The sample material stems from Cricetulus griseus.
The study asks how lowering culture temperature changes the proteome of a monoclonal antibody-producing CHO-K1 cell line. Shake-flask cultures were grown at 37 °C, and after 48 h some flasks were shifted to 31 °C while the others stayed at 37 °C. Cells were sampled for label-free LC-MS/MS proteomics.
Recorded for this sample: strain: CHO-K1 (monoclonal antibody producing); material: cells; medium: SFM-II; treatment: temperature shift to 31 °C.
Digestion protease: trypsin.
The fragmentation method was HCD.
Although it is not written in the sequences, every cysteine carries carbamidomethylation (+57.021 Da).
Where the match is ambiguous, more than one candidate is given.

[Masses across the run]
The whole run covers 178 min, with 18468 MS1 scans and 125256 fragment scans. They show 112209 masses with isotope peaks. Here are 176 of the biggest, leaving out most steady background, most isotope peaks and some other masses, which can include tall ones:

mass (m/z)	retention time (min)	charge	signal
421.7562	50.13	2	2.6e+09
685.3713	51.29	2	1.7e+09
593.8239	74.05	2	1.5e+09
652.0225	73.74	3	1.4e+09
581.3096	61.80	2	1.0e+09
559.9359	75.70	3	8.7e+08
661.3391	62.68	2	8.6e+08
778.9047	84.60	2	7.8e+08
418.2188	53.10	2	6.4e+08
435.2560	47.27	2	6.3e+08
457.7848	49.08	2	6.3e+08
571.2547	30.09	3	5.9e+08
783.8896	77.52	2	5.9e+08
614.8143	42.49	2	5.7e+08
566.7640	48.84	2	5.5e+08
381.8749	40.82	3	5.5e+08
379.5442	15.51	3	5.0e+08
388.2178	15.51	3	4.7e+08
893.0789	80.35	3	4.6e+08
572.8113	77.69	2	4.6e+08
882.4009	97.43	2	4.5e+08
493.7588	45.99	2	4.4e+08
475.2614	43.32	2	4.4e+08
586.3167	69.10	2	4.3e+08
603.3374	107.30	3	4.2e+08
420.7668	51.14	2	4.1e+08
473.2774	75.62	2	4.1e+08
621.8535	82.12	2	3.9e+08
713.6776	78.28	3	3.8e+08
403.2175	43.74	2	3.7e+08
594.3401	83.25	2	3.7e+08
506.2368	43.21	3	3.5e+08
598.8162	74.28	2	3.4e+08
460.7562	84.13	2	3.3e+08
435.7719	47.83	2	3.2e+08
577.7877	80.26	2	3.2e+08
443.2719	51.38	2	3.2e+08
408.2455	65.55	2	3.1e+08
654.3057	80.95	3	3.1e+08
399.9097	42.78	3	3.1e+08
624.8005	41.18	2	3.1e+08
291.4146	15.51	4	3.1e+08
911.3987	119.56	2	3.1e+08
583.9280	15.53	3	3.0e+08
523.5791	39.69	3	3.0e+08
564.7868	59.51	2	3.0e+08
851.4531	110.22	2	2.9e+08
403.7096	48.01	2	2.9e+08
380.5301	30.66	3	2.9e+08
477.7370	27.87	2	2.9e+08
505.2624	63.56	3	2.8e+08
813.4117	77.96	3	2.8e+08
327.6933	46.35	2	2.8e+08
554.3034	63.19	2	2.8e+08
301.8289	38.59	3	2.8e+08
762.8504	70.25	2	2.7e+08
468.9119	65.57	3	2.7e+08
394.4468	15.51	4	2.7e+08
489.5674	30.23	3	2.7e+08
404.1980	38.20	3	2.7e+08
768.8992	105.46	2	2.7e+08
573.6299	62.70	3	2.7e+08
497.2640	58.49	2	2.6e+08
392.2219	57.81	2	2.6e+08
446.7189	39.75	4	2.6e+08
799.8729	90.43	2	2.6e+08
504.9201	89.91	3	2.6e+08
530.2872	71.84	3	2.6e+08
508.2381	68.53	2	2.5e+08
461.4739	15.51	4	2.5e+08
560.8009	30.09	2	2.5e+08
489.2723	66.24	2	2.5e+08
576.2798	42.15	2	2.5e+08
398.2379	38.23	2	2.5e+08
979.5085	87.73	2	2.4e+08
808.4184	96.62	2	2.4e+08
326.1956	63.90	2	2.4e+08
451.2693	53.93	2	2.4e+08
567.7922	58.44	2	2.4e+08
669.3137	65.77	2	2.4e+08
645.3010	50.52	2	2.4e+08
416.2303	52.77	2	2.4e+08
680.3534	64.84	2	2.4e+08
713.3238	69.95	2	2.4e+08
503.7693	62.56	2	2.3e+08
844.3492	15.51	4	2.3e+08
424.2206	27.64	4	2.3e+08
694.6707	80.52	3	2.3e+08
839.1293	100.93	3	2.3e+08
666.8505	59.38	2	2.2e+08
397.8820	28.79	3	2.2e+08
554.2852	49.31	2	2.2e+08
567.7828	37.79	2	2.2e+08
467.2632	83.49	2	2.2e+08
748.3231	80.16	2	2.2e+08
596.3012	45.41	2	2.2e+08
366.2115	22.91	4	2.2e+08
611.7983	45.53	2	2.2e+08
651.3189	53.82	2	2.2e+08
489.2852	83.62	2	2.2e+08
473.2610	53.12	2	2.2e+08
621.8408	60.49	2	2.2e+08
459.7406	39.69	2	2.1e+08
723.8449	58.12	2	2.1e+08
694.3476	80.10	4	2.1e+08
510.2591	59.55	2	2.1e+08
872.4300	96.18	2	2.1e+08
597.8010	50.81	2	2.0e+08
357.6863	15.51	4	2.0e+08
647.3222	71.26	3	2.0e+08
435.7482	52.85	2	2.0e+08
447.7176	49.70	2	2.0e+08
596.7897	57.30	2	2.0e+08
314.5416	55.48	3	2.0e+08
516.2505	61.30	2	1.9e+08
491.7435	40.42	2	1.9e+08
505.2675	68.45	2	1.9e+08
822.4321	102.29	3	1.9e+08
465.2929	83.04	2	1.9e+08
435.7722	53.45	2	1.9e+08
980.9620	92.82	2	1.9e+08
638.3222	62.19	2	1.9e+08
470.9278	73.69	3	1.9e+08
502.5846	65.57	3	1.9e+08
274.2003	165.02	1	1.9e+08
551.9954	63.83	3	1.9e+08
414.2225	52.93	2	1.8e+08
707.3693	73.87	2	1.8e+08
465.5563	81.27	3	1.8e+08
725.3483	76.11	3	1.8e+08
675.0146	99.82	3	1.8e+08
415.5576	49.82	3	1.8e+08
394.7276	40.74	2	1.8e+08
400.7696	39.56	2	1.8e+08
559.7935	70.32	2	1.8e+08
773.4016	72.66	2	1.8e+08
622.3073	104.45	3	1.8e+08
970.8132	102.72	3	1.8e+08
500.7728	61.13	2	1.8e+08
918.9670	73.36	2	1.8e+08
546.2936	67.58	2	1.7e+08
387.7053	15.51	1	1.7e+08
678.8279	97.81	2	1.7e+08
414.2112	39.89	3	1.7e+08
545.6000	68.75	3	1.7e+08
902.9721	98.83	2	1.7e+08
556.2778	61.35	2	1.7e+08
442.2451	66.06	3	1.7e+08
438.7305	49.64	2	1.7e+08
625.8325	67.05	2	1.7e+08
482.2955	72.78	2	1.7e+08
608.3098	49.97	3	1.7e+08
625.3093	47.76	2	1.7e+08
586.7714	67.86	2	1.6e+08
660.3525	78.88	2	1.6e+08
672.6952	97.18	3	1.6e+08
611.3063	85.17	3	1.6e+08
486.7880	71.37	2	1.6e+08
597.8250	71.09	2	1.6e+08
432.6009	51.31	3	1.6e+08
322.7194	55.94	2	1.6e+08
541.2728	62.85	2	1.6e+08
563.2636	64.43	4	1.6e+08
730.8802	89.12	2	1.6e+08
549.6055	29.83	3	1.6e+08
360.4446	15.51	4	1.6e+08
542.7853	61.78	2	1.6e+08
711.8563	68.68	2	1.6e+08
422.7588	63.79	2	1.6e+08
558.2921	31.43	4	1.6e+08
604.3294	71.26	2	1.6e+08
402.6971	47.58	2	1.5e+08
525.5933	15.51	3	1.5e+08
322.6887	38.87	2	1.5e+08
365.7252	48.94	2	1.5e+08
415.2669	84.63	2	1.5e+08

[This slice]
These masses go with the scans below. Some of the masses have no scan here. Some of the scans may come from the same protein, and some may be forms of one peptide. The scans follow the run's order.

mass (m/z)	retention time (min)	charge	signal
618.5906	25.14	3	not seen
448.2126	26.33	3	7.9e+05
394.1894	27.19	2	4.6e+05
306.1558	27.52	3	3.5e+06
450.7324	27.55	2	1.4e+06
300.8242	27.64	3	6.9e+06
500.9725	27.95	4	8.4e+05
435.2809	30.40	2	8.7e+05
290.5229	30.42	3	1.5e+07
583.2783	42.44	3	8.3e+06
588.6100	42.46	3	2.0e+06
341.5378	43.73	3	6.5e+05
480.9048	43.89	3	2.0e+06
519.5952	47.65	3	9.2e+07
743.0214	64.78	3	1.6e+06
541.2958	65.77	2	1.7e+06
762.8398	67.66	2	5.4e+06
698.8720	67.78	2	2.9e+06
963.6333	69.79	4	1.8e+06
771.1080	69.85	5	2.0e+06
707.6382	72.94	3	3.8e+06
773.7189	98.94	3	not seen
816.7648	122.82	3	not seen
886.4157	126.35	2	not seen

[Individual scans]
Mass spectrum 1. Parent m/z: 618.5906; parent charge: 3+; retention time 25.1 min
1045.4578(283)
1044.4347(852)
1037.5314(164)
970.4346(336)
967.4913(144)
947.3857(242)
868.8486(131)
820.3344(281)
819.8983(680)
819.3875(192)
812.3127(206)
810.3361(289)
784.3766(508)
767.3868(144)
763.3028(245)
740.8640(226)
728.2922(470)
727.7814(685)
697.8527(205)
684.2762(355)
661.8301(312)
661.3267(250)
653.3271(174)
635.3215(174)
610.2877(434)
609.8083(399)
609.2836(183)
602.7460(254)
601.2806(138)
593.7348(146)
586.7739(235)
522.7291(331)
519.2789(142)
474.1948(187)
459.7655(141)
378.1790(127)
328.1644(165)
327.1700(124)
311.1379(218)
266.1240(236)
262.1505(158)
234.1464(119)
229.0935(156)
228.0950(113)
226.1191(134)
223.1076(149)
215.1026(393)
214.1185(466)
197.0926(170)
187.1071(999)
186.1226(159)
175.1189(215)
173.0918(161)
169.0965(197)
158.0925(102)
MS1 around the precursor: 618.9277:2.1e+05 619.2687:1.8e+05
Interpretation: VNNASYCPHCGEETSK with an M+1 precursor
How sure: 0.99
Other contenders: none found
Protein: [histone H3]-lysine(9) N-methyltransferase (Ehmt1, A0A8C2QCS3)
Assigned peaks: 234.1464 (y2); 810.3361 (y7); 947.3857 (y8); 474.1948 (y8++); 1044.4347 (y9); 522.7291 (y9++); 602.7460 (y10++); 684.2762 (y11++); 727.7814 (y12++); 763.3028 (y13++); 820.3344 (y14++); 214.1185 (b2); 328.1644 (b3); 868.8486 (y15-NH3++); 197.0926 (b2-NH3); 311.1379 (b3-NH3); 593.7348 (b10-NH3++); 186.1226 (a2)

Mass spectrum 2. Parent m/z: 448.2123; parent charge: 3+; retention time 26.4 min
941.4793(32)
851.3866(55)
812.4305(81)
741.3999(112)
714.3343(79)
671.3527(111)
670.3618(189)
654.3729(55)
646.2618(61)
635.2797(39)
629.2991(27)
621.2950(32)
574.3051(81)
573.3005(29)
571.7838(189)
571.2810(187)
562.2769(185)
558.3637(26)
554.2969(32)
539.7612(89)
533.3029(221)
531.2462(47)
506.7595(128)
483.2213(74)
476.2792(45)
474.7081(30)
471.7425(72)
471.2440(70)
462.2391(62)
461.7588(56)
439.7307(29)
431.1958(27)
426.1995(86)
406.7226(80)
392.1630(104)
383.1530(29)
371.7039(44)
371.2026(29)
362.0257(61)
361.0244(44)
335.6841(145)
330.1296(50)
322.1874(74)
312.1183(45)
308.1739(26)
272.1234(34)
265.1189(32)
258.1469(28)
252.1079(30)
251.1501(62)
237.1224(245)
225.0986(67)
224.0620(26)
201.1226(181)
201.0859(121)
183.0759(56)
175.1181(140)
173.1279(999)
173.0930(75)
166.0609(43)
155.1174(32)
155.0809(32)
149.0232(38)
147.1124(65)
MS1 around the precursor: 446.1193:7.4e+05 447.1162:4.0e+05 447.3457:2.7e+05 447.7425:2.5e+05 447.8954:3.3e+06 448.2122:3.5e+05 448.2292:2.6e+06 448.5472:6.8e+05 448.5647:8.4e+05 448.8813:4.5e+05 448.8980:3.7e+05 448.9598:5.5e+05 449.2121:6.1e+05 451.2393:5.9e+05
Interpretation: TYINHCELHR
How sure: 0.99
Other contenders: none found
Protein: Follistatin-related protein 1 (I79_007438, G3HAI3)
Assigned peaks: 175.1181 (y1); 554.2969 (y4); 714.3343 (y5); 851.3866 (y6); 426.1995 (y6++); 483.2213 (y7++); 539.7612 (y8++); 621.2950 (y9++); 265.1189 (b2); 629.2991 (b5); 474.7081 (y7-NH3++); 531.2462 (y8-NH3++); 237.1224 (a2)

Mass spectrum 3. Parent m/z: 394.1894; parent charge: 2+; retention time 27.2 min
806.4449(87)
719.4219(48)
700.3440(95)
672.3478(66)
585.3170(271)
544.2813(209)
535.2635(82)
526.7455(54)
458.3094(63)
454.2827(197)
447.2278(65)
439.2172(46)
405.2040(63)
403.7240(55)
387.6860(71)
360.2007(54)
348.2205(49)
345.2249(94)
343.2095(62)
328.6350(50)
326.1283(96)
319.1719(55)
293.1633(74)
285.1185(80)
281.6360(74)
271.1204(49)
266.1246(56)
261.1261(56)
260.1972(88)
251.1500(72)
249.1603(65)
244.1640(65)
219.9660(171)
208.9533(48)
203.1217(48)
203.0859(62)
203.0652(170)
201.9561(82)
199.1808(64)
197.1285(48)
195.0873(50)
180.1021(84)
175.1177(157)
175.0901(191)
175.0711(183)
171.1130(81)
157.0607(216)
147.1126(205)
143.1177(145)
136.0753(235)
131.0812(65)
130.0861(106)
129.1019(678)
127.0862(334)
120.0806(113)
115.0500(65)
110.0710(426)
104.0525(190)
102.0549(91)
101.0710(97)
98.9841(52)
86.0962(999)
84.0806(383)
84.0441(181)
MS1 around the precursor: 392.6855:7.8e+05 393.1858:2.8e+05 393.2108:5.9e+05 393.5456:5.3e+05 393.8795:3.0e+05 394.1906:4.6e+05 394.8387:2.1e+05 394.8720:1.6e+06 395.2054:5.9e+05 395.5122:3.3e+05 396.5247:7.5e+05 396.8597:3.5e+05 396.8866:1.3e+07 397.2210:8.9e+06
Interpretation: SDMGHLK
How sure: 0.98
Other contenders: none found
Protein: Proliferating cell nuclear antigen (PCNA, P57761)
Assigned peaks: 147.1126 (y1); 260.1972 (y2); 454.2827 (y4); 585.3170 (y5); 293.1633 (y5++); 700.3440 (y6); 203.0652 (b2); 129.1019 (y1-H2O); 130.0861 (y1-NH3); 175.0711 (a2); 326.1283 (int. MGH); 84.0806 (imm K-NH3); 86.0962 (imm L/I); 104.0525 (imm M); 110.0710 (imm H)

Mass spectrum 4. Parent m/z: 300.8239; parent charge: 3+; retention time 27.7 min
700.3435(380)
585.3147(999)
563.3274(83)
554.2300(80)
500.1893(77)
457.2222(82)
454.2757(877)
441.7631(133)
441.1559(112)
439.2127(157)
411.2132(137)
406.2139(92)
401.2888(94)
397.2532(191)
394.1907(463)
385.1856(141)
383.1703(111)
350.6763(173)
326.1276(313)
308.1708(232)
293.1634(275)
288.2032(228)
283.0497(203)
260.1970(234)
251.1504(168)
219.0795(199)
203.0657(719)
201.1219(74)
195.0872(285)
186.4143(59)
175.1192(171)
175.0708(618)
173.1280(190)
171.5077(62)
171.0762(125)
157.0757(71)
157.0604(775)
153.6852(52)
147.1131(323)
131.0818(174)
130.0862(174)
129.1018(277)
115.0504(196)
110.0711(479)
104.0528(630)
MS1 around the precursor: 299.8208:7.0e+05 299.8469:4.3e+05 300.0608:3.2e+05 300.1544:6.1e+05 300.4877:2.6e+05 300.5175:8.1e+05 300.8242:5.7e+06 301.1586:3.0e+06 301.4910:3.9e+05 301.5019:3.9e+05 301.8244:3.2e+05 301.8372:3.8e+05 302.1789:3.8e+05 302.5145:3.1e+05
Relative to scan 3, the neutral mass is about 113.09 Da heavier. The peaks in common include that scan's y1, y2, y4, y5, y5++ and y6.
Interpretation: ISDMGHLK
How sure: 0.99
Other contenders: none found
Protein: Proliferating cell nuclear antigen (PCNA, P57761)
Assigned peaks: 147.1131 (y1); 260.1970 (y2); 397.2532 (y3); 454.2757 (y4); 585.3147 (y5); 293.1634 (y5++); 700.3435 (y6); 350.6763 (y6++); 394.1907 (y7++); 201.1219 (b2); 129.1018 (y1-H2O); 130.0862 (y1-NH3); 385.1856 (y7-H2O++); 173.1280 (a2); 175.0708 (int. SD-CO); 195.0872 (int. GH); 203.0657 (int. SD); 251.1504 (int. HL); 308.1708 (int. GHL); 326.1276 (int. MGH); 439.2127 (int. MGHL); 441.1559 (int. DMGH); 104.0528 (imm M); 110.0711 (imm H)

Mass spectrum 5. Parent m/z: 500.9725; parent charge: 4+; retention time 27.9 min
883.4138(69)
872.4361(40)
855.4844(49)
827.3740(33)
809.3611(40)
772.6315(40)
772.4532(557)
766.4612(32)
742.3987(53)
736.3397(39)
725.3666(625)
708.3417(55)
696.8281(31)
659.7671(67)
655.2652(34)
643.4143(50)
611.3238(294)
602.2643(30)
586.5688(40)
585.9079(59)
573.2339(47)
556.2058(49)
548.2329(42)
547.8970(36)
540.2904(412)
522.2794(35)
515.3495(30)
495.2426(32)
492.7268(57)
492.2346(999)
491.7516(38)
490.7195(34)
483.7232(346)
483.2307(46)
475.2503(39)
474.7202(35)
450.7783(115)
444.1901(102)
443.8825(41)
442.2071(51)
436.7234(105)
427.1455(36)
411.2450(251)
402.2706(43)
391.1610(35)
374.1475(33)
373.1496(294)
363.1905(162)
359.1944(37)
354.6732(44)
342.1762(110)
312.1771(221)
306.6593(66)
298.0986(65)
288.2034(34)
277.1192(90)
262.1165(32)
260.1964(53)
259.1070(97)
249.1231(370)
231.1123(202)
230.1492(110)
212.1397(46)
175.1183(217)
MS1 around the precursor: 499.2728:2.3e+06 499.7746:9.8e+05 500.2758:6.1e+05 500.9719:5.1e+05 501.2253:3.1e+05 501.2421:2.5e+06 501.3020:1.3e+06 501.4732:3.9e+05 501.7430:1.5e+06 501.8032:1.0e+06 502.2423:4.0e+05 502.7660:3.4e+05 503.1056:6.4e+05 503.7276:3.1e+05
Interpretation: HCELDQEKYDAHDNVK
How sure: 0.90
Other contenders: none found
Protein: Rab-like protein 2B isoform X4 (Rabl2b, A0A9J7K418)
Assigned peaks: 475.2503 (y4); 306.6593 (y5++); 342.1762 (y6++); 298.0986 (b2); 427.1455 (b3); 602.2643 (b9++); 659.7671 (b10++); 547.8970 (b13+++); 585.9079 (b14+++); 548.2329 (b13+++ isotope)
Probably mixed in: EFNAEVHR [z=2] - 175.1183 (y1); 277.1192 (b2); 312.1771 (y2); 391.1610 (b3); 411.2450 (y3); 540.2904 (y4); 611.3238 (y5); 725.3666 (y6); 827.3740 (b7); 872.4361 (y7)

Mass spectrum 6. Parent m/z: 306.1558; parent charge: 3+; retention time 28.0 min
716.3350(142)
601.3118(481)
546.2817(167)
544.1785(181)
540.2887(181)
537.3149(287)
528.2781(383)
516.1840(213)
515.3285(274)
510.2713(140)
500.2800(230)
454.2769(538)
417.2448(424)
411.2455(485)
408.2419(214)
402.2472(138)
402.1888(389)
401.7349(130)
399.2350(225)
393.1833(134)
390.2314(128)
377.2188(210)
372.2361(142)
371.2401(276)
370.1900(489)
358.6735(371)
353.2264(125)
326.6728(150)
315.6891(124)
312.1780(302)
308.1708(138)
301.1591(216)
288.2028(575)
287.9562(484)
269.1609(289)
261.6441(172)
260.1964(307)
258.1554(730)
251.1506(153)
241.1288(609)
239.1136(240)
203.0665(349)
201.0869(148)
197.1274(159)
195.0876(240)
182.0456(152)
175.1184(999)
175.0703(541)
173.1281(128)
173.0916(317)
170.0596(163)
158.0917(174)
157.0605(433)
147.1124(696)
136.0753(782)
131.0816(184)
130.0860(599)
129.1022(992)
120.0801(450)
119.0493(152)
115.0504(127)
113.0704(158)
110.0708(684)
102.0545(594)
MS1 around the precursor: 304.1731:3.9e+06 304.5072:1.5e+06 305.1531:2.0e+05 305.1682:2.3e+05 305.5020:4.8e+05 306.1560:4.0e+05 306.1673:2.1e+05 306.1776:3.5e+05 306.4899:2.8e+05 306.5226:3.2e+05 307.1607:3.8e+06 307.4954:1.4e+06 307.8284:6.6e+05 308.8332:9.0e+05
Relative to scan 4, this peptide measures about 16.00 Da heavier. Recurring here: that scan's y1, y2 and y4. Moved by the same mass, divided by the ion's charge: scan 4's y5 to 601.3118, y5++ to 301.1591, y6 to 716.3350, y6++ to 358.6735, y7++ to 402.1888.
Interpretation: ISDM(ox)GHLK
How sure: 0.99
Other contenders: none found
Protein: Proliferating cell nuclear antigen (PCNA, P57761)
Assigned peaks: 147.1124 (y1); 260.1964 (y2); 454.2769 (y4); 601.3118 (y5); 301.1591 (y5++); 716.3350 (y6); 358.6735 (y6++); 402.1888 (y7++); 129.1022 (y1-H2O); 130.0860 (y1-NH3); 537.3149 (y5-CH4SO); 269.1609 (y5-CH4SO++); 326.6728 (y6-CH4SO++); 370.1900 (y7-CH4SO++); 393.1833 (y7-H2O++); 173.1281 (a2); 308.1708 (int. GHL); 110.0708 (imm H)

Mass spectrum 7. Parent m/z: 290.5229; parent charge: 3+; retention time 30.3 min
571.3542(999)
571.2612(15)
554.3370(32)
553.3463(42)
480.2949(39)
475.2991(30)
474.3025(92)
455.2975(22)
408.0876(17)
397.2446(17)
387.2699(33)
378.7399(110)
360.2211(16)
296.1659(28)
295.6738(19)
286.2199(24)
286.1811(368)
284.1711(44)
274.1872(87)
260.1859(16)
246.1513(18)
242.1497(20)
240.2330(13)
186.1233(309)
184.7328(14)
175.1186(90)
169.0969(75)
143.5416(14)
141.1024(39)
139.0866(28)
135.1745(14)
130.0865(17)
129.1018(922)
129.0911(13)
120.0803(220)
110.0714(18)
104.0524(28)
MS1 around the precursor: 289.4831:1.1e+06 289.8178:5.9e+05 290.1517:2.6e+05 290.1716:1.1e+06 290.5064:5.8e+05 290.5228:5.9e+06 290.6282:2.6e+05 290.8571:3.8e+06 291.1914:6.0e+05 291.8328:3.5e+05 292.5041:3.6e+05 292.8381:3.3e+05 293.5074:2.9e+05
Interpretation: LGKPSLVR
How sure: 0.99
Other contenders: none found
Protein: ATPase family AAA domain-containing protein 3A (LOC100772005, G3I432)
Assigned peaks: 175.1186 (y1); 274.1872 (y2); 387.2699 (y3); 474.3025 (y4); 571.3542 (y5); 286.1811 (y5++); 378.7399 (y7++); 242.1497 (b5++); 553.3463 (y5-H2O); 141.1024 (b3-H2O++); 186.1233 (int. GK); 397.2446 (int. PSLV)

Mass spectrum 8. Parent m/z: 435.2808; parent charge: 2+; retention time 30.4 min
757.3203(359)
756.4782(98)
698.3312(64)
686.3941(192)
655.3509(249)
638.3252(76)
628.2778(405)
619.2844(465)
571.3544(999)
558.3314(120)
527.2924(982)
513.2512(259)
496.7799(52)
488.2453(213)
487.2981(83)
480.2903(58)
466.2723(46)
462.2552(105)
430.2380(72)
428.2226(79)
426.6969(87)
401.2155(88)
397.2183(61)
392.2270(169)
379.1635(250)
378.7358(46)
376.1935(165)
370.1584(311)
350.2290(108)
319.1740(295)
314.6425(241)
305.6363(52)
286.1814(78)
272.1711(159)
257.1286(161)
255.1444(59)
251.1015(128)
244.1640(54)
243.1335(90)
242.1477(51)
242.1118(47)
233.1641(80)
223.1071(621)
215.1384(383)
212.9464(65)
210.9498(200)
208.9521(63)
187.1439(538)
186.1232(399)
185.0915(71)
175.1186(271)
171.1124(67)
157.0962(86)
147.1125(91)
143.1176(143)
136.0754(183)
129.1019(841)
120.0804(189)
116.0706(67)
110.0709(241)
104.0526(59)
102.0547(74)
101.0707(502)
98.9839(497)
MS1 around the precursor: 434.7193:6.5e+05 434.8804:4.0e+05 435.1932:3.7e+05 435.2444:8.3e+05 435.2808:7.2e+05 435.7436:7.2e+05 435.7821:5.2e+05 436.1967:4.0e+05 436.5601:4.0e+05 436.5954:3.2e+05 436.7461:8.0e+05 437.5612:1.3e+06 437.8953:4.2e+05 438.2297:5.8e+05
The same neutral mass as scan 7, at another charge and at about the same time. Shared peaks include that scan's b5++, y1, y5, y5++ and y7++.
Interpretation: LGKPSLVR
How sure: 0.90
Other contenders: none found
Protein: ATPase family AAA domain-containing protein 3A (LOC100772005, G3I432)
Assigned peaks: 175.1186 (y1); 571.3544 (y5); 286.1814 (y5++); 350.2290 (y6++); 756.4782 (y7); 378.7358 (y7++); 171.1124 (b2); 242.1477 (b5++); 143.1176 (a2)
Probably mixed in: SPGAAGLAAR [z=2] - 185.0915 (b2); 242.1118 (b3); 487.2981 (y5); 558.3314 (y6); 686.3941 (y8)

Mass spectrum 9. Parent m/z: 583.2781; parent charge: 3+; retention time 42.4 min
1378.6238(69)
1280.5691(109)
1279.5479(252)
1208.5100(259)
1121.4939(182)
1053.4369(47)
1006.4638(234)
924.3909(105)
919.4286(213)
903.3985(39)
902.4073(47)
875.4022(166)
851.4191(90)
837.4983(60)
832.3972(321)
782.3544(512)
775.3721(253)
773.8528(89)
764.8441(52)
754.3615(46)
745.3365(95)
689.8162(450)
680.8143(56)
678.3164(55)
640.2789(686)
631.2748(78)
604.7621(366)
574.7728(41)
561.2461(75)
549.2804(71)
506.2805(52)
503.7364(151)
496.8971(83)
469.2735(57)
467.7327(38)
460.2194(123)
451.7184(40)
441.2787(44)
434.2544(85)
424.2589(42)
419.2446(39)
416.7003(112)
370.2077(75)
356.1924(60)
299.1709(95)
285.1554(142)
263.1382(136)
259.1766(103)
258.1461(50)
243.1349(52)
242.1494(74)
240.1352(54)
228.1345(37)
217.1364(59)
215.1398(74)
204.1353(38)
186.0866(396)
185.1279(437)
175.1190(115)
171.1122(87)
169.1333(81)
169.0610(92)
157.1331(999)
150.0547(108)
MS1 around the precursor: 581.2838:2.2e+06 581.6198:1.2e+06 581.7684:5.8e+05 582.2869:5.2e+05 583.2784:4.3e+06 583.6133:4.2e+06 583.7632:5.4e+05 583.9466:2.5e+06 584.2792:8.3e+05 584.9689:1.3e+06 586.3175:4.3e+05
Interpretation: ALGQVASDSSGPEDMKR
How sure: 0.99
Other contenders: none found
Protein: Nodal modulator 1 (LOC100752363, A0A3L7HFY2)
Assigned peaks: 175.1190 (y1); 434.2544 (y3); 549.2804 (y4); 678.3164 (y5); 775.3721 (y6); 832.3972 (y7); 416.7003 (y7++); 919.4286 (y8); 460.2194 (y8++); 1006.4638 (y9); 503.7364 (y9++); 1121.4939 (y10); 561.2461 (y10++); 1208.5100 (y11); 604.7621 (y11++); 1279.5479 (y12); 640.2789 (y12++); 1378.6238 (y13); 689.8162 (y13++); 782.3544 (y15++); 185.1279 (b2); 242.1494 (b3); 370.2077 (b4); 469.2735 (b5); 902.4073 (y8-NH3); 631.2748 (y12-H2O++); 680.8143 (y13-H2O++); 745.3365 (y14-NH3++); 773.8528 (y15-NH3++); 157.1331 (a2); 441.2787 (a5); 171.1122 (int. LG); 186.0866 (int. GQ); 228.1345 (int. QV); 240.1352 (int. VAS-H2O); 258.1461 (int. VAS); 285.1554 (int. GQV); 299.1709 (int. LGQ); 356.1924 (int. GQVA)

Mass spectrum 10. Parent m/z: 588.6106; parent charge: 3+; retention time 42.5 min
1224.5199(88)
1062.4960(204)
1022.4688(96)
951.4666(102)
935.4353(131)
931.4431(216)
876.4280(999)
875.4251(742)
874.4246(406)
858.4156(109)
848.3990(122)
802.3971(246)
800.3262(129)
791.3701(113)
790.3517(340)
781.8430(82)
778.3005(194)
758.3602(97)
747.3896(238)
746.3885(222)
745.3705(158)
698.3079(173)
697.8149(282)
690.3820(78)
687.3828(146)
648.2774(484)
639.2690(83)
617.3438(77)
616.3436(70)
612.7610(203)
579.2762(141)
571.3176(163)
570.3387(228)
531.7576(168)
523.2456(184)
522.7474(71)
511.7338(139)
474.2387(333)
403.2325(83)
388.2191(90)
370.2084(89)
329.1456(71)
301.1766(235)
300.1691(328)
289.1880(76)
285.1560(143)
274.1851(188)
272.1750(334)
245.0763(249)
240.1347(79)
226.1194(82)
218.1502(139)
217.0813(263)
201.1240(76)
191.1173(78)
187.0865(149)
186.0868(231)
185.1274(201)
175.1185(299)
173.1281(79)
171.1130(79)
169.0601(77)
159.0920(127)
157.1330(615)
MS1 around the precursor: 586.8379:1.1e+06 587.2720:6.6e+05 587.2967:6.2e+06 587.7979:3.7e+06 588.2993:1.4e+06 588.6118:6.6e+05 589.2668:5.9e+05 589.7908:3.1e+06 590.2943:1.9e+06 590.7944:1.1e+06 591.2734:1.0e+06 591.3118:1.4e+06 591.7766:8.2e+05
Against scan 9, this peptide measures about 16.00 Da heavier. Recurring here: scan 9's b2, b4 and y1. Shifted by that mass, divided by the ion's charge: scan 9's y6 to 791.3701, y7 to 848.3990, y8 to 935.4353, y9 to 1022.4688, y9++ to 511.7338.
Interpretation: ALGQVASDSSGPEDM(ox)KR
How sure: 0.99
Other contenders: none found
Protein: Nodal modulator 1 (LOC100752363, A0A3L7HFY2)
Assigned peaks: 175.1185 (y1); 791.3701 (y6); 848.3990 (y7); 935.4353 (y8); 1022.4688 (y9); 511.7338 (y9++); 1224.5199 (y11); 612.7610 (y11++); 648.2774 (y12++); 697.8149 (y13++); 790.3517 (y15++); 185.1274 (b2); 370.2084 (b4); 639.2690 (y12-H2O++); 758.3602 (y15-CH4SO++); 781.8430 (y15-NH3++); 157.1330 (a2); 285.1560 (int. GQV); 329.1456 (int. SSGP)

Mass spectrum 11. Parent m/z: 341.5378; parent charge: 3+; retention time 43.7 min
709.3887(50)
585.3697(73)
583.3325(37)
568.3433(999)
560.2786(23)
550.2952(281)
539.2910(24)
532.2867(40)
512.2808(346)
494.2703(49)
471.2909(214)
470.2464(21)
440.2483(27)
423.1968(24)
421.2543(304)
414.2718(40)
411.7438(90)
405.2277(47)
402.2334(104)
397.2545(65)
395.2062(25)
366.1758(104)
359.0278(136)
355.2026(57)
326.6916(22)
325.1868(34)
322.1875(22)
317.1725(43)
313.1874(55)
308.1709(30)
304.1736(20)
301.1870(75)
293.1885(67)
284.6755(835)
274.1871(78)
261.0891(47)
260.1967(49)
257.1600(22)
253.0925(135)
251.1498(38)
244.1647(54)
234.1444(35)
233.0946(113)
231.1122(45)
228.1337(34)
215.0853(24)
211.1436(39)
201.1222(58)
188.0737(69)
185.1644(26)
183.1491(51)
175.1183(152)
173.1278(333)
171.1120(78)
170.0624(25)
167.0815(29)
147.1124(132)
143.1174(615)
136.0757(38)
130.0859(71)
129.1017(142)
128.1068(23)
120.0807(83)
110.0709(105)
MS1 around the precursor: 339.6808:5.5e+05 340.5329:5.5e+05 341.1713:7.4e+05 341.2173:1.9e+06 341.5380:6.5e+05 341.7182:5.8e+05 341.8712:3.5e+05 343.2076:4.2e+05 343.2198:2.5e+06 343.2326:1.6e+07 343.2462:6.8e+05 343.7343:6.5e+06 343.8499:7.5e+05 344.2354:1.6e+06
Interpretation: SILGLHPASK
How sure: 0.99
Other contenders: none found
Protein: [histone H3]-lysine(9) N-methyltransferase (Ehmt1, A0A8C2QCS3)
Assigned peaks: 147.1124 (y1); 234.1444 (y2); 402.2334 (y4); 539.2910 (y5); 326.6916 (y6++); 355.2026 (y7++); 411.7438 (y8++); 201.1222 (b2); 129.1017 (y1-H2O); 130.0859 (y1-NH3); 173.1278 (a2); 110.0709 (imm H)

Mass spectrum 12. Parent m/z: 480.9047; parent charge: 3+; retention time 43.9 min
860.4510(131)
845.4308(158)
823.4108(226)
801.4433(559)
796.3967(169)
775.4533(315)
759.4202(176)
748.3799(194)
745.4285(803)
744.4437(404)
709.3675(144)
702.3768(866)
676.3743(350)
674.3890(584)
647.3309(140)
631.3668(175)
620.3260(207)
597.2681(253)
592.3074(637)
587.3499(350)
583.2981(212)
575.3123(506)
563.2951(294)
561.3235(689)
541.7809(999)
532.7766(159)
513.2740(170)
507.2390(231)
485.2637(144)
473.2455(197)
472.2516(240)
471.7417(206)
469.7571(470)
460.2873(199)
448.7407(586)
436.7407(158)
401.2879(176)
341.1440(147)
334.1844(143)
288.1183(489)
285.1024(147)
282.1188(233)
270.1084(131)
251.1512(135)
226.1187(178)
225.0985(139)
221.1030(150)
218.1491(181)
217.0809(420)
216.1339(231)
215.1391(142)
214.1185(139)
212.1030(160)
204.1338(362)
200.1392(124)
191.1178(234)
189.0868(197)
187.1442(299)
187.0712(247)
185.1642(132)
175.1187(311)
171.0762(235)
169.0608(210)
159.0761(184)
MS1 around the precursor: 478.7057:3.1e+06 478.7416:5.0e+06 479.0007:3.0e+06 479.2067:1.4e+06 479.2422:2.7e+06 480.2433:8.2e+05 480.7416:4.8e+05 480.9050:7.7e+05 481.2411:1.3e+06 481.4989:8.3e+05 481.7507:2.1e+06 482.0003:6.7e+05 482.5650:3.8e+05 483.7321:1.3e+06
Interpretation: EGATGSHVDGELLR
How sure: 0.99
Other contenders: none found
Protein: GRIP1-associated protein 1 (I79_012261, G3HNC4)
Assigned peaks: 175.1187 (y1); 401.2879 (y3); 587.3499 (y5); 702.3768 (y6); 801.4433 (y7); 469.7571 (y8++); 513.2740 (y9++); 541.7809 (y10++); 592.3074 (y11++); 187.0712 (b2); 532.7766 (y10-H2O++); 583.2981 (y11-H2O++); 647.3309 (y13-H2O++); 169.0608 (b2-H2O); 341.1440 (b4-H2O); 159.0761 (a2); 282.1188 (int. GSH)

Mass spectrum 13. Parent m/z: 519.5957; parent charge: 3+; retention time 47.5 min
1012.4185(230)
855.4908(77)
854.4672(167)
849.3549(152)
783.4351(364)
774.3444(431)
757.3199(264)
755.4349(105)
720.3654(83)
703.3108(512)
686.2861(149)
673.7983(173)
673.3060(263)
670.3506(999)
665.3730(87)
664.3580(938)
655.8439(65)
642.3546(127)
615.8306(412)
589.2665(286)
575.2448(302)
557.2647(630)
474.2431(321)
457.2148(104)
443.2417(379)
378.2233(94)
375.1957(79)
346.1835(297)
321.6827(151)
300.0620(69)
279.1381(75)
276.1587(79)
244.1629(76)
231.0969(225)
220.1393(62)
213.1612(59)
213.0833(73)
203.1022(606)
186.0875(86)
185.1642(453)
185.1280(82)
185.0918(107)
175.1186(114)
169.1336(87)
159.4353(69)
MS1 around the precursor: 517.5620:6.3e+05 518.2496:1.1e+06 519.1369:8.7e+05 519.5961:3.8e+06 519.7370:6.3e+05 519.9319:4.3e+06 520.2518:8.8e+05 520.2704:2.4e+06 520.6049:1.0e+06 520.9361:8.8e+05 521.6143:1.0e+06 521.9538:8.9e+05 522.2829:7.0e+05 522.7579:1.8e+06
Interpretation: no peptide assigned

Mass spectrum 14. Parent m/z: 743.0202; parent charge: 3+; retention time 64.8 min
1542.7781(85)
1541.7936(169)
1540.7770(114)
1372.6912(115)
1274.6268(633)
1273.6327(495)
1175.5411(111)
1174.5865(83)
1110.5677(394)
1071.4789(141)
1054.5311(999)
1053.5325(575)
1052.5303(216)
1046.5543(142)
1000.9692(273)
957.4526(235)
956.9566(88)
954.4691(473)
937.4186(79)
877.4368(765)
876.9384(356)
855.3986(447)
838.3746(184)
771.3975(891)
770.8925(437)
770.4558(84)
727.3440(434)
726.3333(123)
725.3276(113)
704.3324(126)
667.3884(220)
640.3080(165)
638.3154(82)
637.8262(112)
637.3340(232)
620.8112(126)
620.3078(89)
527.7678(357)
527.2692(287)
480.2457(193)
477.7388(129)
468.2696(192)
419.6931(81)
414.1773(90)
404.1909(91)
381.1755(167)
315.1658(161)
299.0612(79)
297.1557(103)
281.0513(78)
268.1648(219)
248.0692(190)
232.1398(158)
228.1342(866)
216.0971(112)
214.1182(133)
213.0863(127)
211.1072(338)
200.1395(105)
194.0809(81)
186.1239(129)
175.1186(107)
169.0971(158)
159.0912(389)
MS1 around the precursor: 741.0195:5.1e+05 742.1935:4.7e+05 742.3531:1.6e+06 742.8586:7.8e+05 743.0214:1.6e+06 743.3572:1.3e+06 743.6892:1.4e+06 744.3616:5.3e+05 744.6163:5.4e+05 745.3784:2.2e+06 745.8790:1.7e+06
Interpretation: VQSCPDPAVYGVVQSGDHVGR
How sure: 0.99
Other contenders: none found
Protein: (E3-independent) E2 ubiquitin-conjugating enzyme (Ube2o, A0A8C2LDX5)
Assigned peaks: 175.1186 (y1); 232.1398 (y2); 468.2696 (y4); 640.3080 (y6); 727.3440 (y7); 855.3986 (y8); 954.4691 (y9); 477.7388 (y9++); 1053.5325 (y10); 527.2692 (y10++); 1110.5677 (y11); 1273.6327 (y12); 1372.6912 (y13); 1540.7770 (y15); 770.8925 (y15++); 876.9384 (y17++); 956.9566 (y18++); 228.1342 (b2); 315.1658 (b3); 838.3746 (y8-NH3); 419.6931 (y8-NH3++); 211.1072 (b2-NH3); 297.1557 (b3-H2O); 937.4186 (b9-NH3); 200.1395 (a2); 169.0971 (int. PA); 213.0863 (int. PD); 216.0971 (int. QS); 248.0692 (int. SC); 268.1648 (int. PAV); 381.1755 (int. PDPA); 480.2457 (int. PDPAV); 527.7678 (y10++ isotope); 1274.6268 (y12 isotope); 1541.7936 (y15 isotope)

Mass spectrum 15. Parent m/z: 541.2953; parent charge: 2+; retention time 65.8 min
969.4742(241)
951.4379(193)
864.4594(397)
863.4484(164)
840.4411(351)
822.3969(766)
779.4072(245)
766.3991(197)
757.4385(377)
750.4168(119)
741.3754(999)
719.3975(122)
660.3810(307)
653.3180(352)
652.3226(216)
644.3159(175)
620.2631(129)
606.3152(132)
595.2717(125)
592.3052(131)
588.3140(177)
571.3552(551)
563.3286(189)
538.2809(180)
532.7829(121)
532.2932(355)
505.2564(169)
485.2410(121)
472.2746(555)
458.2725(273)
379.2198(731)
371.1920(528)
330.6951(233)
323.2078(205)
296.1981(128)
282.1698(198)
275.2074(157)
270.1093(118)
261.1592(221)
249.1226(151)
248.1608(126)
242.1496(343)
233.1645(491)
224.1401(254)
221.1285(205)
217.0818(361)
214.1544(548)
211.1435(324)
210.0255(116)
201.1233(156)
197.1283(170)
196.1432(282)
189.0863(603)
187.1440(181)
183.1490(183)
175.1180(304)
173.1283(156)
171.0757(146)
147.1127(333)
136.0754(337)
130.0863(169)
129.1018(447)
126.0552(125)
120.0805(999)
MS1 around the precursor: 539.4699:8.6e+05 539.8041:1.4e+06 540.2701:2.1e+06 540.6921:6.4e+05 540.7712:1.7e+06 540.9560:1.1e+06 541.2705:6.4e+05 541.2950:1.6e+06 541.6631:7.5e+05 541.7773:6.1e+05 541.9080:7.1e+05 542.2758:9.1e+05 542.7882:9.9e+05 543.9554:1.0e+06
Interpretation: QIVPGDPLDK
How sure: 0.99
Other contenders: none found
Protein: 116 kDa U5 small nuclear ribonucleoprotein component (Eftud2, G3HLL4)
Assigned peaks: 147.1127 (y1); 472.2746 (y4); 644.3159 (y6); 741.3754 (y7); 371.1920 (y7++); 840.4411 (y8); 242.1496 (b2); 129.1018 (y1-H2O); 130.0863 (y1-NH3); 224.1401 (b2-H2O); 323.2078 (b3-H2O); 592.3052 (b6-H2O); 214.1544 (a2); 532.2932 (prec-H2O++); 532.7829 (prec-NH3++); 270.1093 (int. PGD); 595.2717 (int. PGDPLD)

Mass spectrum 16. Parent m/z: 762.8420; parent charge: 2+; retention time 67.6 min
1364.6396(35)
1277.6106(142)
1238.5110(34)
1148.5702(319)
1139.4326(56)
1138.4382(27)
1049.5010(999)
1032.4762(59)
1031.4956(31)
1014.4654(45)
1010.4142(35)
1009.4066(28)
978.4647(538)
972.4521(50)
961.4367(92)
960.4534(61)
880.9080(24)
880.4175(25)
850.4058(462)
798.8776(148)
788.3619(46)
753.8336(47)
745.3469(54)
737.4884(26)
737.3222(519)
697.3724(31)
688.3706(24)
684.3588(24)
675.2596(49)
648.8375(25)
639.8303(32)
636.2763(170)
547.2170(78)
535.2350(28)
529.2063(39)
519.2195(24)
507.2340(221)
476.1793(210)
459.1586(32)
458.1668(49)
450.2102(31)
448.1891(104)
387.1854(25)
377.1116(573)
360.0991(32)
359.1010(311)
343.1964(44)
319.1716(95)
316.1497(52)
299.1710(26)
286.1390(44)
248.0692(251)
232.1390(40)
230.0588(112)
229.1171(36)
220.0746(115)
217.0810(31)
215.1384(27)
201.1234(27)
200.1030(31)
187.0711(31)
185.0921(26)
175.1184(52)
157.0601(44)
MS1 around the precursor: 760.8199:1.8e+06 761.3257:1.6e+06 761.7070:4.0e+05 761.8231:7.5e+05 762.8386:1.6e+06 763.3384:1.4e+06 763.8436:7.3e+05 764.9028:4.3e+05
Interpretation: CSEVAQLTEGMSGR
How sure: 0.99
Other contenders: none found
Protein: ATPase family AAA domain-containing protein 3A (LOC100772005, G3I432)
Assigned peaks: 175.1184 (y1); 232.1390 (y2); 319.1716 (y3); 450.2102 (y4); 507.2340 (y5); 636.2763 (y6); 737.3222 (y7); 850.4058 (y8); 978.4647 (y9); 1049.5010 (y10); 1148.5702 (y11); 1277.6106 (y12); 1364.6396 (y13); 248.0692 (b2); 377.1116 (b3); 476.1793 (b4); 547.2170 (b5); 788.3619 (b7); 960.4534 (y9-H2O); 961.4367 (y9-NH3); 1031.4956 (y10-H2O); 1032.4762 (y10-NH3); 230.0588 (b2-H2O); 359.1010 (b3-H2O); 458.1668 (b4-H2O); 529.2063 (b5-H2O); 220.0746 (a2); 519.2195 (a5); 753.8336 (prec-H2O++); 187.0711 (int. EG); 200.1030 (int. AQ); 201.1234 (int. EV-CO); 215.1384 (int. LT); 217.0810 (int. SE); 229.1171 (int. EV); 299.1710 (int. VAQ); 316.1497 (int. SEV); 343.1964 (int. QLT); 387.1854 (int. SEVA)

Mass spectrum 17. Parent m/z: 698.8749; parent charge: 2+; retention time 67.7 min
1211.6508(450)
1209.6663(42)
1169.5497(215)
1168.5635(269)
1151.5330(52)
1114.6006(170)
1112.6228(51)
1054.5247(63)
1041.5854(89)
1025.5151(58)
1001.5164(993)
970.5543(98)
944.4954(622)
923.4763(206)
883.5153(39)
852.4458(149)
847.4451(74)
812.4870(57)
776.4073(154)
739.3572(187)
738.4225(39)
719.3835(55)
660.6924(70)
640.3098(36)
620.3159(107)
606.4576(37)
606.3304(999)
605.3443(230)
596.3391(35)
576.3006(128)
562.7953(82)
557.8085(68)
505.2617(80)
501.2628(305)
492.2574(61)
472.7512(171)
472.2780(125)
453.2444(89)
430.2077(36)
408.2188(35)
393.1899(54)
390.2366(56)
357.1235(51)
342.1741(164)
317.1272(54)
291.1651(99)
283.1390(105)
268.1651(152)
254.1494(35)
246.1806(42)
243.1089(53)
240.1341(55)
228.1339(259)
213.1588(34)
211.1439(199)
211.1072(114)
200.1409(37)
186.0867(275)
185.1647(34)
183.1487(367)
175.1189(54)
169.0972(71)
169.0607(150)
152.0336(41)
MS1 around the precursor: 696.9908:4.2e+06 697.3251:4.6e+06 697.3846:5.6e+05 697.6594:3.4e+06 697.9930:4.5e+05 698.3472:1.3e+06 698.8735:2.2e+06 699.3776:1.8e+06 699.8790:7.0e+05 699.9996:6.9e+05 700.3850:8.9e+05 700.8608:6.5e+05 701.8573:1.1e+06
Interpretation: GQPLGPAGVQVSMR
How sure: 0.90
Other contenders: none found
Protein: Nodal modulator 1 (LOC100752363, A0A3L7HFY2)
Assigned peaks: 175.1189 (y1); 393.1899 (y3); 492.2574 (y4); 620.3159 (y5); 719.3835 (y6); 776.4073 (y7); 847.4451 (y8); 944.4954 (y9); 472.7512 (y9++); 1001.5164 (y10); 501.2628 (y10++); 1114.6006 (y11); 557.8085 (y11++); 1211.6508 (y12); 606.3304 (y12++); 186.0867 (b2); 283.1390 (b3); 453.2444 (b5); 169.0607 (b2-NH3); 169.0972 (int. PA); 183.1487 (int. PL-CO); 211.1439 (int. PL); 268.1651 (int. PLG)
Probably mixed in: VQNMALYADVSGK [z=2] - 228.1339 (b2); 291.1651 (y3); 342.1741 (b3); 390.2366 (y4); 505.2617 (y5); 576.3006 (y6); 739.3572 (y7); 852.4458 (y8); 923.4763 (y9); 1054.5247 (y10); 1168.5635 (y11)

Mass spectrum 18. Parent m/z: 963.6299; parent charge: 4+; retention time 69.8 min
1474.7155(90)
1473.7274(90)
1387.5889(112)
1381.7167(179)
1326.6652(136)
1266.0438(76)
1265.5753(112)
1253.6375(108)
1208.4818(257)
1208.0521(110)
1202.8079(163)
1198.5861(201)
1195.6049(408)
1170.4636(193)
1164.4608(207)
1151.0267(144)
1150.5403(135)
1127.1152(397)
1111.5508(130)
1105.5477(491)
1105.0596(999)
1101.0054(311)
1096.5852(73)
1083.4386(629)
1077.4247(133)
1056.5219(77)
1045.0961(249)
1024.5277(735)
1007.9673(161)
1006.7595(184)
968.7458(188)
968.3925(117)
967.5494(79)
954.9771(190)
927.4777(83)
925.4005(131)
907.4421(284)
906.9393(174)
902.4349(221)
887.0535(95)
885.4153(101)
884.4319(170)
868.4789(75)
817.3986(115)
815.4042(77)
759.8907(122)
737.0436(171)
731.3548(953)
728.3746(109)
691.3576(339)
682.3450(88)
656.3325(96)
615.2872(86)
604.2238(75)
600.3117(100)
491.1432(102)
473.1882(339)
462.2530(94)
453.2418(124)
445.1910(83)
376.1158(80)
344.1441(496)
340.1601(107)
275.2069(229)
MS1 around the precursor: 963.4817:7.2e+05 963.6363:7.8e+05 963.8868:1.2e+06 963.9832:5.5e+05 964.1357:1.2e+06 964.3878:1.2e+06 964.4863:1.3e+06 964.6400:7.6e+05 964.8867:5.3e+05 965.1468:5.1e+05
Interpretation: DLDEMDDDEDEDDVGEHEDDHPGMEVVLHEDKK
How sure: 0.99
Other contenders: none found
Protein: 116 kDa U5 small nuclear ribonucleoprotein component (Eftud2, G3HLL4)
Assigned peaks: 275.2069 (y2); 656.3325 (y5); 868.4789 (y7); 967.5494 (y8); 1096.5852 (y9); 1381.7167 (y12); 691.3576 (y12++); 759.8907 (y13++); 817.3986 (y14++); 1007.9673 (y17++); 1101.0054 (y19++); 1150.5403 (y20++); 1208.0521 (y21++); 1265.5753 (y22++); 887.0535 (y23+++); 1387.5889 (y24++); 925.4005 (y24+++); 1006.7595 (y26+++); 1045.0961 (y27+++); 1083.4386 (y28+++); 1127.1152 (y29+++); 1208.4818 (y31+++); 344.1441 (b3); 473.1882 (b4); 604.2238 (b5); 682.3450 (y12-H2O++); 445.1910 (a4); 376.1158 (int. DEM); 491.1432 (int. DEMD)
Probably mixed in: IPNQFQSSPPVPGDESVK [z=2] - 453.2418 (b4); 462.2530 (y4); 600.3117 (b5); 728.3746 (b6); 731.3548 (y7); 815.4042 (b7); 902.4349 (b8); 927.4777 (y9); 1024.5277 (y10); 1195.6049 (b11); 1198.5861 (y12); 1473.7274 (y14)

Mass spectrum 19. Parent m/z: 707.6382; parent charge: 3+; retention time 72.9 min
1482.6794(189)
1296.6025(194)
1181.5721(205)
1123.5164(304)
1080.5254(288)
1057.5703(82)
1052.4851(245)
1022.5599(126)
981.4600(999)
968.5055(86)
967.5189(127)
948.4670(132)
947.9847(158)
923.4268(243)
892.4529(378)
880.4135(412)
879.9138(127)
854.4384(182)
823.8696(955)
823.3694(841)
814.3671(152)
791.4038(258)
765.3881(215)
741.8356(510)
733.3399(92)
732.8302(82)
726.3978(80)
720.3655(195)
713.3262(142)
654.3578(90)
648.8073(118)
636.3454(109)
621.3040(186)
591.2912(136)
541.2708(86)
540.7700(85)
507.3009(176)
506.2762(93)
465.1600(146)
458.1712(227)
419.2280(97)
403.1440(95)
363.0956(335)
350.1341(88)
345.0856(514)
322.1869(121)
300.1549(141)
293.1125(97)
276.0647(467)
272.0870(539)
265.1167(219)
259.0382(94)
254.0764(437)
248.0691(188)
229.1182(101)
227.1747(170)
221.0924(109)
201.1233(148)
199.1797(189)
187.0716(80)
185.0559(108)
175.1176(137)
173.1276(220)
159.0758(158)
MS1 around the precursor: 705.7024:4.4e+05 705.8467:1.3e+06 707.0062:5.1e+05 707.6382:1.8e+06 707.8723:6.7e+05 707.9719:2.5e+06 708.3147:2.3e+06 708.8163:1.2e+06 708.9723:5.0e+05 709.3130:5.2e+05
Interpretation: DCSIYGEDTVTDEEGKFR
How sure: 0.99
Other contenders: none found
Protein: Nodal modulator 1 (LOC100752363, A0A3L7HFY2)
Assigned peaks: 175.1176 (y1); 322.1869 (y2); 507.3009 (y4); 636.3454 (y5); 765.3881 (y6); 880.4135 (y7); 981.4600 (y8); 1080.5254 (y9); 540.7700 (y9++); 1181.5721 (y10); 591.2912 (y10++); 1296.6025 (y11); 648.8073 (y11++); 713.3262 (y12++); 1482.6794 (y13); 741.8356 (y13++); 823.3694 (y14++); 879.9138 (y15++); 923.4268 (y16++); 276.0647 (b2); 363.0956 (b3); 732.8302 (y13-H2O++); 814.3671 (y14-H2O++); 345.0856 (b3-H2O); 458.1712 (b4-H2O); 248.0691 (a2); 159.0758 (int. GE-CO); 173.1276 (int. SI-CO); 187.0716 (int. GE); 201.1233 (int. SI); 221.0924 (int. YG); 350.1341 (int. YGE); 403.1440 (int. GEDT); 465.1600 (int. YGED); 541.2708 (y9++ isotope); 823.8696 (y14++ isotope)
Probably mixed in: EYACTAVDMISR [z=2] - 293.1125 (b2); 506.2762 (y4); 621.3040 (y5); 720.3655 (y6); 791.4038 (y7); 892.4529 (y8); 1052.4851 (y9); 1123.5164 (y10)

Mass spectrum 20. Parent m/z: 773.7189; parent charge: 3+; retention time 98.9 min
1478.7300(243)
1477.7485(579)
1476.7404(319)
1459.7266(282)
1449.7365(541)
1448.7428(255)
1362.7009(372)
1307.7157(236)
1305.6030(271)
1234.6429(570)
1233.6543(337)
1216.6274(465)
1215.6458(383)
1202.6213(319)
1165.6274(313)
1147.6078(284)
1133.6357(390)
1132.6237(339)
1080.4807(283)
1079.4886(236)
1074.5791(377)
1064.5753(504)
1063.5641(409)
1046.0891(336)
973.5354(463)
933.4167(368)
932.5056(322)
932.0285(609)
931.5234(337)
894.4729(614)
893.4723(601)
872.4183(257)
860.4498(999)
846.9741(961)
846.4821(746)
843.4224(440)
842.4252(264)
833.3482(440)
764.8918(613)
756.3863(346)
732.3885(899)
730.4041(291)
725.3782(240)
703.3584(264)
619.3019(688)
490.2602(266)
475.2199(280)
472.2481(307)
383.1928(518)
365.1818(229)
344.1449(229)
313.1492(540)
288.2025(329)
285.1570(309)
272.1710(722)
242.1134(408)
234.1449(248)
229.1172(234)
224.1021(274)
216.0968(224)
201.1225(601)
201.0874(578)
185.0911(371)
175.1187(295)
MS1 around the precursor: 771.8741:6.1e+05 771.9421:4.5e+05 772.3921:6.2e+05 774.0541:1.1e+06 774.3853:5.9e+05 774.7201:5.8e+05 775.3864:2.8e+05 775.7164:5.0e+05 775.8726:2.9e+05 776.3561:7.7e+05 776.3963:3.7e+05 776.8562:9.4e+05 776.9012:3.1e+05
Interpretation: EALSLAQM(ox)QEQTLQLEQQSK
How sure: 0.90
Other contenders: none found
Protein: ATPase family AAA domain-containing protein 3A (LOC100772005, G3I432)
Assigned peaks: 234.1449 (y2); 490.2602 (y4); 619.3019 (y5); 732.3885 (y6); 860.4498 (y7); 973.5354 (y8); 1074.5791 (y9); 1202.6213 (y10); 201.0874 (b2); 1459.7266 (b13); 472.2481 (y4-H2O); 842.4252 (y7-H2O); 843.4224 (y7-NH3); 383.1928 (b4-H2O)

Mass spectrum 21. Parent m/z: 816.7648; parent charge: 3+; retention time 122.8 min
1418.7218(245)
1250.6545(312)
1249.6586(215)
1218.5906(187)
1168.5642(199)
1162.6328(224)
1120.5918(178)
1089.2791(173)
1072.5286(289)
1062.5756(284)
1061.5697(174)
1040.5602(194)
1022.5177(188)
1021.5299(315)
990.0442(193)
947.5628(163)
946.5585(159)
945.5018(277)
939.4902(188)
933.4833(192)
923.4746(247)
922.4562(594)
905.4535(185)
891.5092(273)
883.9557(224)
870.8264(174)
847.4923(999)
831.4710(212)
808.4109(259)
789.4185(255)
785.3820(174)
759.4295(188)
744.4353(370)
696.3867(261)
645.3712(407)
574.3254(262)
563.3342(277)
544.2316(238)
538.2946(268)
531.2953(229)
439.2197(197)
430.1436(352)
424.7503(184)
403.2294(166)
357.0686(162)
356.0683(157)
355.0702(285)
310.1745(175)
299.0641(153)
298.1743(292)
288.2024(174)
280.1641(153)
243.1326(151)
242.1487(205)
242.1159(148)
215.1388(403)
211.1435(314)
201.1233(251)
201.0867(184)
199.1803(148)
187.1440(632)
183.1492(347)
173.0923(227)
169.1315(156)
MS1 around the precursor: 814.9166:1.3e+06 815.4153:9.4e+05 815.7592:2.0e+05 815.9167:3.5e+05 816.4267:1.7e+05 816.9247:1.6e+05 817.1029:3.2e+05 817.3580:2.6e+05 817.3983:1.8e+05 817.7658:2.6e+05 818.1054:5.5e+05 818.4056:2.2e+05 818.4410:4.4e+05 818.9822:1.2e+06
Interpretation: ATPLSPTVTLSMSTDVPLVVEYK
How sure: 0.90
Other contenders: none found
Protein: Proliferating cell nuclear antigen (PCNA, P57761)
Assigned peaks: 310.1745 (y2); 439.2197 (y3); 538.2946 (y4); 847.4923 (y7); 946.5585 (y8); 1061.5697 (y9); 531.2953 (y9++); 1162.6328 (y10); 1249.6586 (y11); 173.0923 (b2); 242.1487 (a3); 947.5628 (y8 isotope); 1250.6545 (y11 isotope)

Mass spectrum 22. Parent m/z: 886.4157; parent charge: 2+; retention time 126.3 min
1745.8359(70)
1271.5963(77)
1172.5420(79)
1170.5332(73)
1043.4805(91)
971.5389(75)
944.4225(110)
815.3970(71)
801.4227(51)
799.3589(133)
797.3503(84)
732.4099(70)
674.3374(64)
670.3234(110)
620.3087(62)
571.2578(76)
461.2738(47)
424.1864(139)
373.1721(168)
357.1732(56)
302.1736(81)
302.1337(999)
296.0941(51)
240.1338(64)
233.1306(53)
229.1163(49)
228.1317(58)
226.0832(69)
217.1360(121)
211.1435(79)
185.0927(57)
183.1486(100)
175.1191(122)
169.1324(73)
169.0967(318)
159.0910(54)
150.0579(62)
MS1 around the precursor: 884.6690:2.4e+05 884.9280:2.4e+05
Interpretation: LMEPYYFVEVQAPAD
How sure: 0.99
Other contenders: none found
Protein: 116 kDa U5 small nuclear ribonucleoprotein component (Eftud2, G3HLL4)
Assigned peaks: 302.1337 (y3); 373.1721 (y4); 797.3503 (b6); 944.4225 (b7); 1043.4805 (b8); 1172.5420 (b9); 1271.5963 (b10); 217.1360 (a2); 169.0967 (int. AP); 228.1317 (int. VQ); 229.1163 (int. VE); 240.1338 (int. APA); 357.1732 (int. EVQ); 424.1864 (int. PYY); 670.3234 (int. PYYFV); 799.3589 (int. PYYFVE)

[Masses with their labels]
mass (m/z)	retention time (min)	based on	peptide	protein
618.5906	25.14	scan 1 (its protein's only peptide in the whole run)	VNNASYCPHCGEETSK with an M+1 precursor	Ehmt1 (rests on one peptide)
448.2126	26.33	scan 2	TYINHCELHR	Follistatin-related protein 1 (G3HAI3)
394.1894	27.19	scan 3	SDMGHLK	PCNA
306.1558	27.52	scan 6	ISDM(ox)GHLK	PCNA
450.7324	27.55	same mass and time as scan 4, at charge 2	ISDMGHLK	PCNA
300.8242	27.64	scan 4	ISDMGHLK	PCNA
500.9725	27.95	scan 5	HCELDQEKYDAHDNVK	Rabl2b
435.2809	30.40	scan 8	LGKPSLVR	ATPase family AAA domain-containing protein 3A (G3I432)
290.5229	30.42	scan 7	LGKPSLVR	ATPase family AAA domain-containing protein 3A (G3I432)
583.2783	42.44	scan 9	ALGQVASDSSGPEDMKR	Nodal modulator 1 (A0A3L7HFY2)
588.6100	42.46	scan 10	ALGQVASDSSGPEDM(ox)KR	Nodal modulator 1 (A0A3L7HFY2)
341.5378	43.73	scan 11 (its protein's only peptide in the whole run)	SILGLHPASK	Ehmt1 (rests on one peptide)
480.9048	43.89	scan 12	EGATGSHVDGELLR	GRIP1-associated protein 1 (G3HNC4)
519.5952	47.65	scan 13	unlabelled	-
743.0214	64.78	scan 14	VQSCPDPAVYGVVQSGDHVGR	Ube2o
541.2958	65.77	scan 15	QIVPGDPLDK	Eftud2
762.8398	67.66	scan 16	CSEVAQLTEGMSGR	ATPase family AAA domain-containing protein 3A (G3I432)
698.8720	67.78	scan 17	GQPLGPAGVQVSMR	Nodal modulator 1 (A0A3L7HFY2)
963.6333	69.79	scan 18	DLDEMDDDEDEDDVGEHEDDHPGMEVVLHEDKK	Eftud2
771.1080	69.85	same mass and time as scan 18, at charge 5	DLDEMDDDEDEDDVGEHEDDHPGMEVVLHEDKK	Eftud2
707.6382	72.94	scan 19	DCSIYGEDTVTDEEGKFR	Nodal modulator 1 (A0A3L7HFY2)
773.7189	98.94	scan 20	EALSLAQM(ox)QEQTLQLEQQSK	ATPase family AAA domain-containing protein 3A (G3I432)
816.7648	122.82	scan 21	ATPLSPTVTLSMSTDVPLVVEYK	PCNA
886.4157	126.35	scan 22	LMEPYYFVEVQAPAD	Eftud2

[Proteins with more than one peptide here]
- Scans 1 and 11: 2 peptides of [histone H3]-lysine(9) N-methyltransferase (Ehmt1, A0A8C2QCS3). These scans cover residues 225-234 and 628-643 of its 1303 residues.
- Scans 3, 4, 6 and 21: 3 peptides of Proliferating cell nuclear antigen (PCNA, P57761). These scans cover residues 218-248 of its 261 residues.
- Scans 7, 8, 16 and 20: 3 peptides of ATPase family AAA domain-containing protein 3A (LOC100772005, G3I432). These scans cover residues 73-92, 279-286 and 515-528 of its 587 residues.
- Scans 9, 10, 17 and 19: 3 peptides of Nodal modulator 1 (LOC100752363, A0A3L7HFY2). These scans cover residues 134-147, 982-999 and 1191-1207 of its 1217 residues.
- Scans 15, 18 and 22: 3 peptides of 116 kDa U5 small nuclear ribonucleoprotein component (Eftud2, G3HLL4). These scans cover residues 32-64, 827-841 and 905-914 of its 972 residues.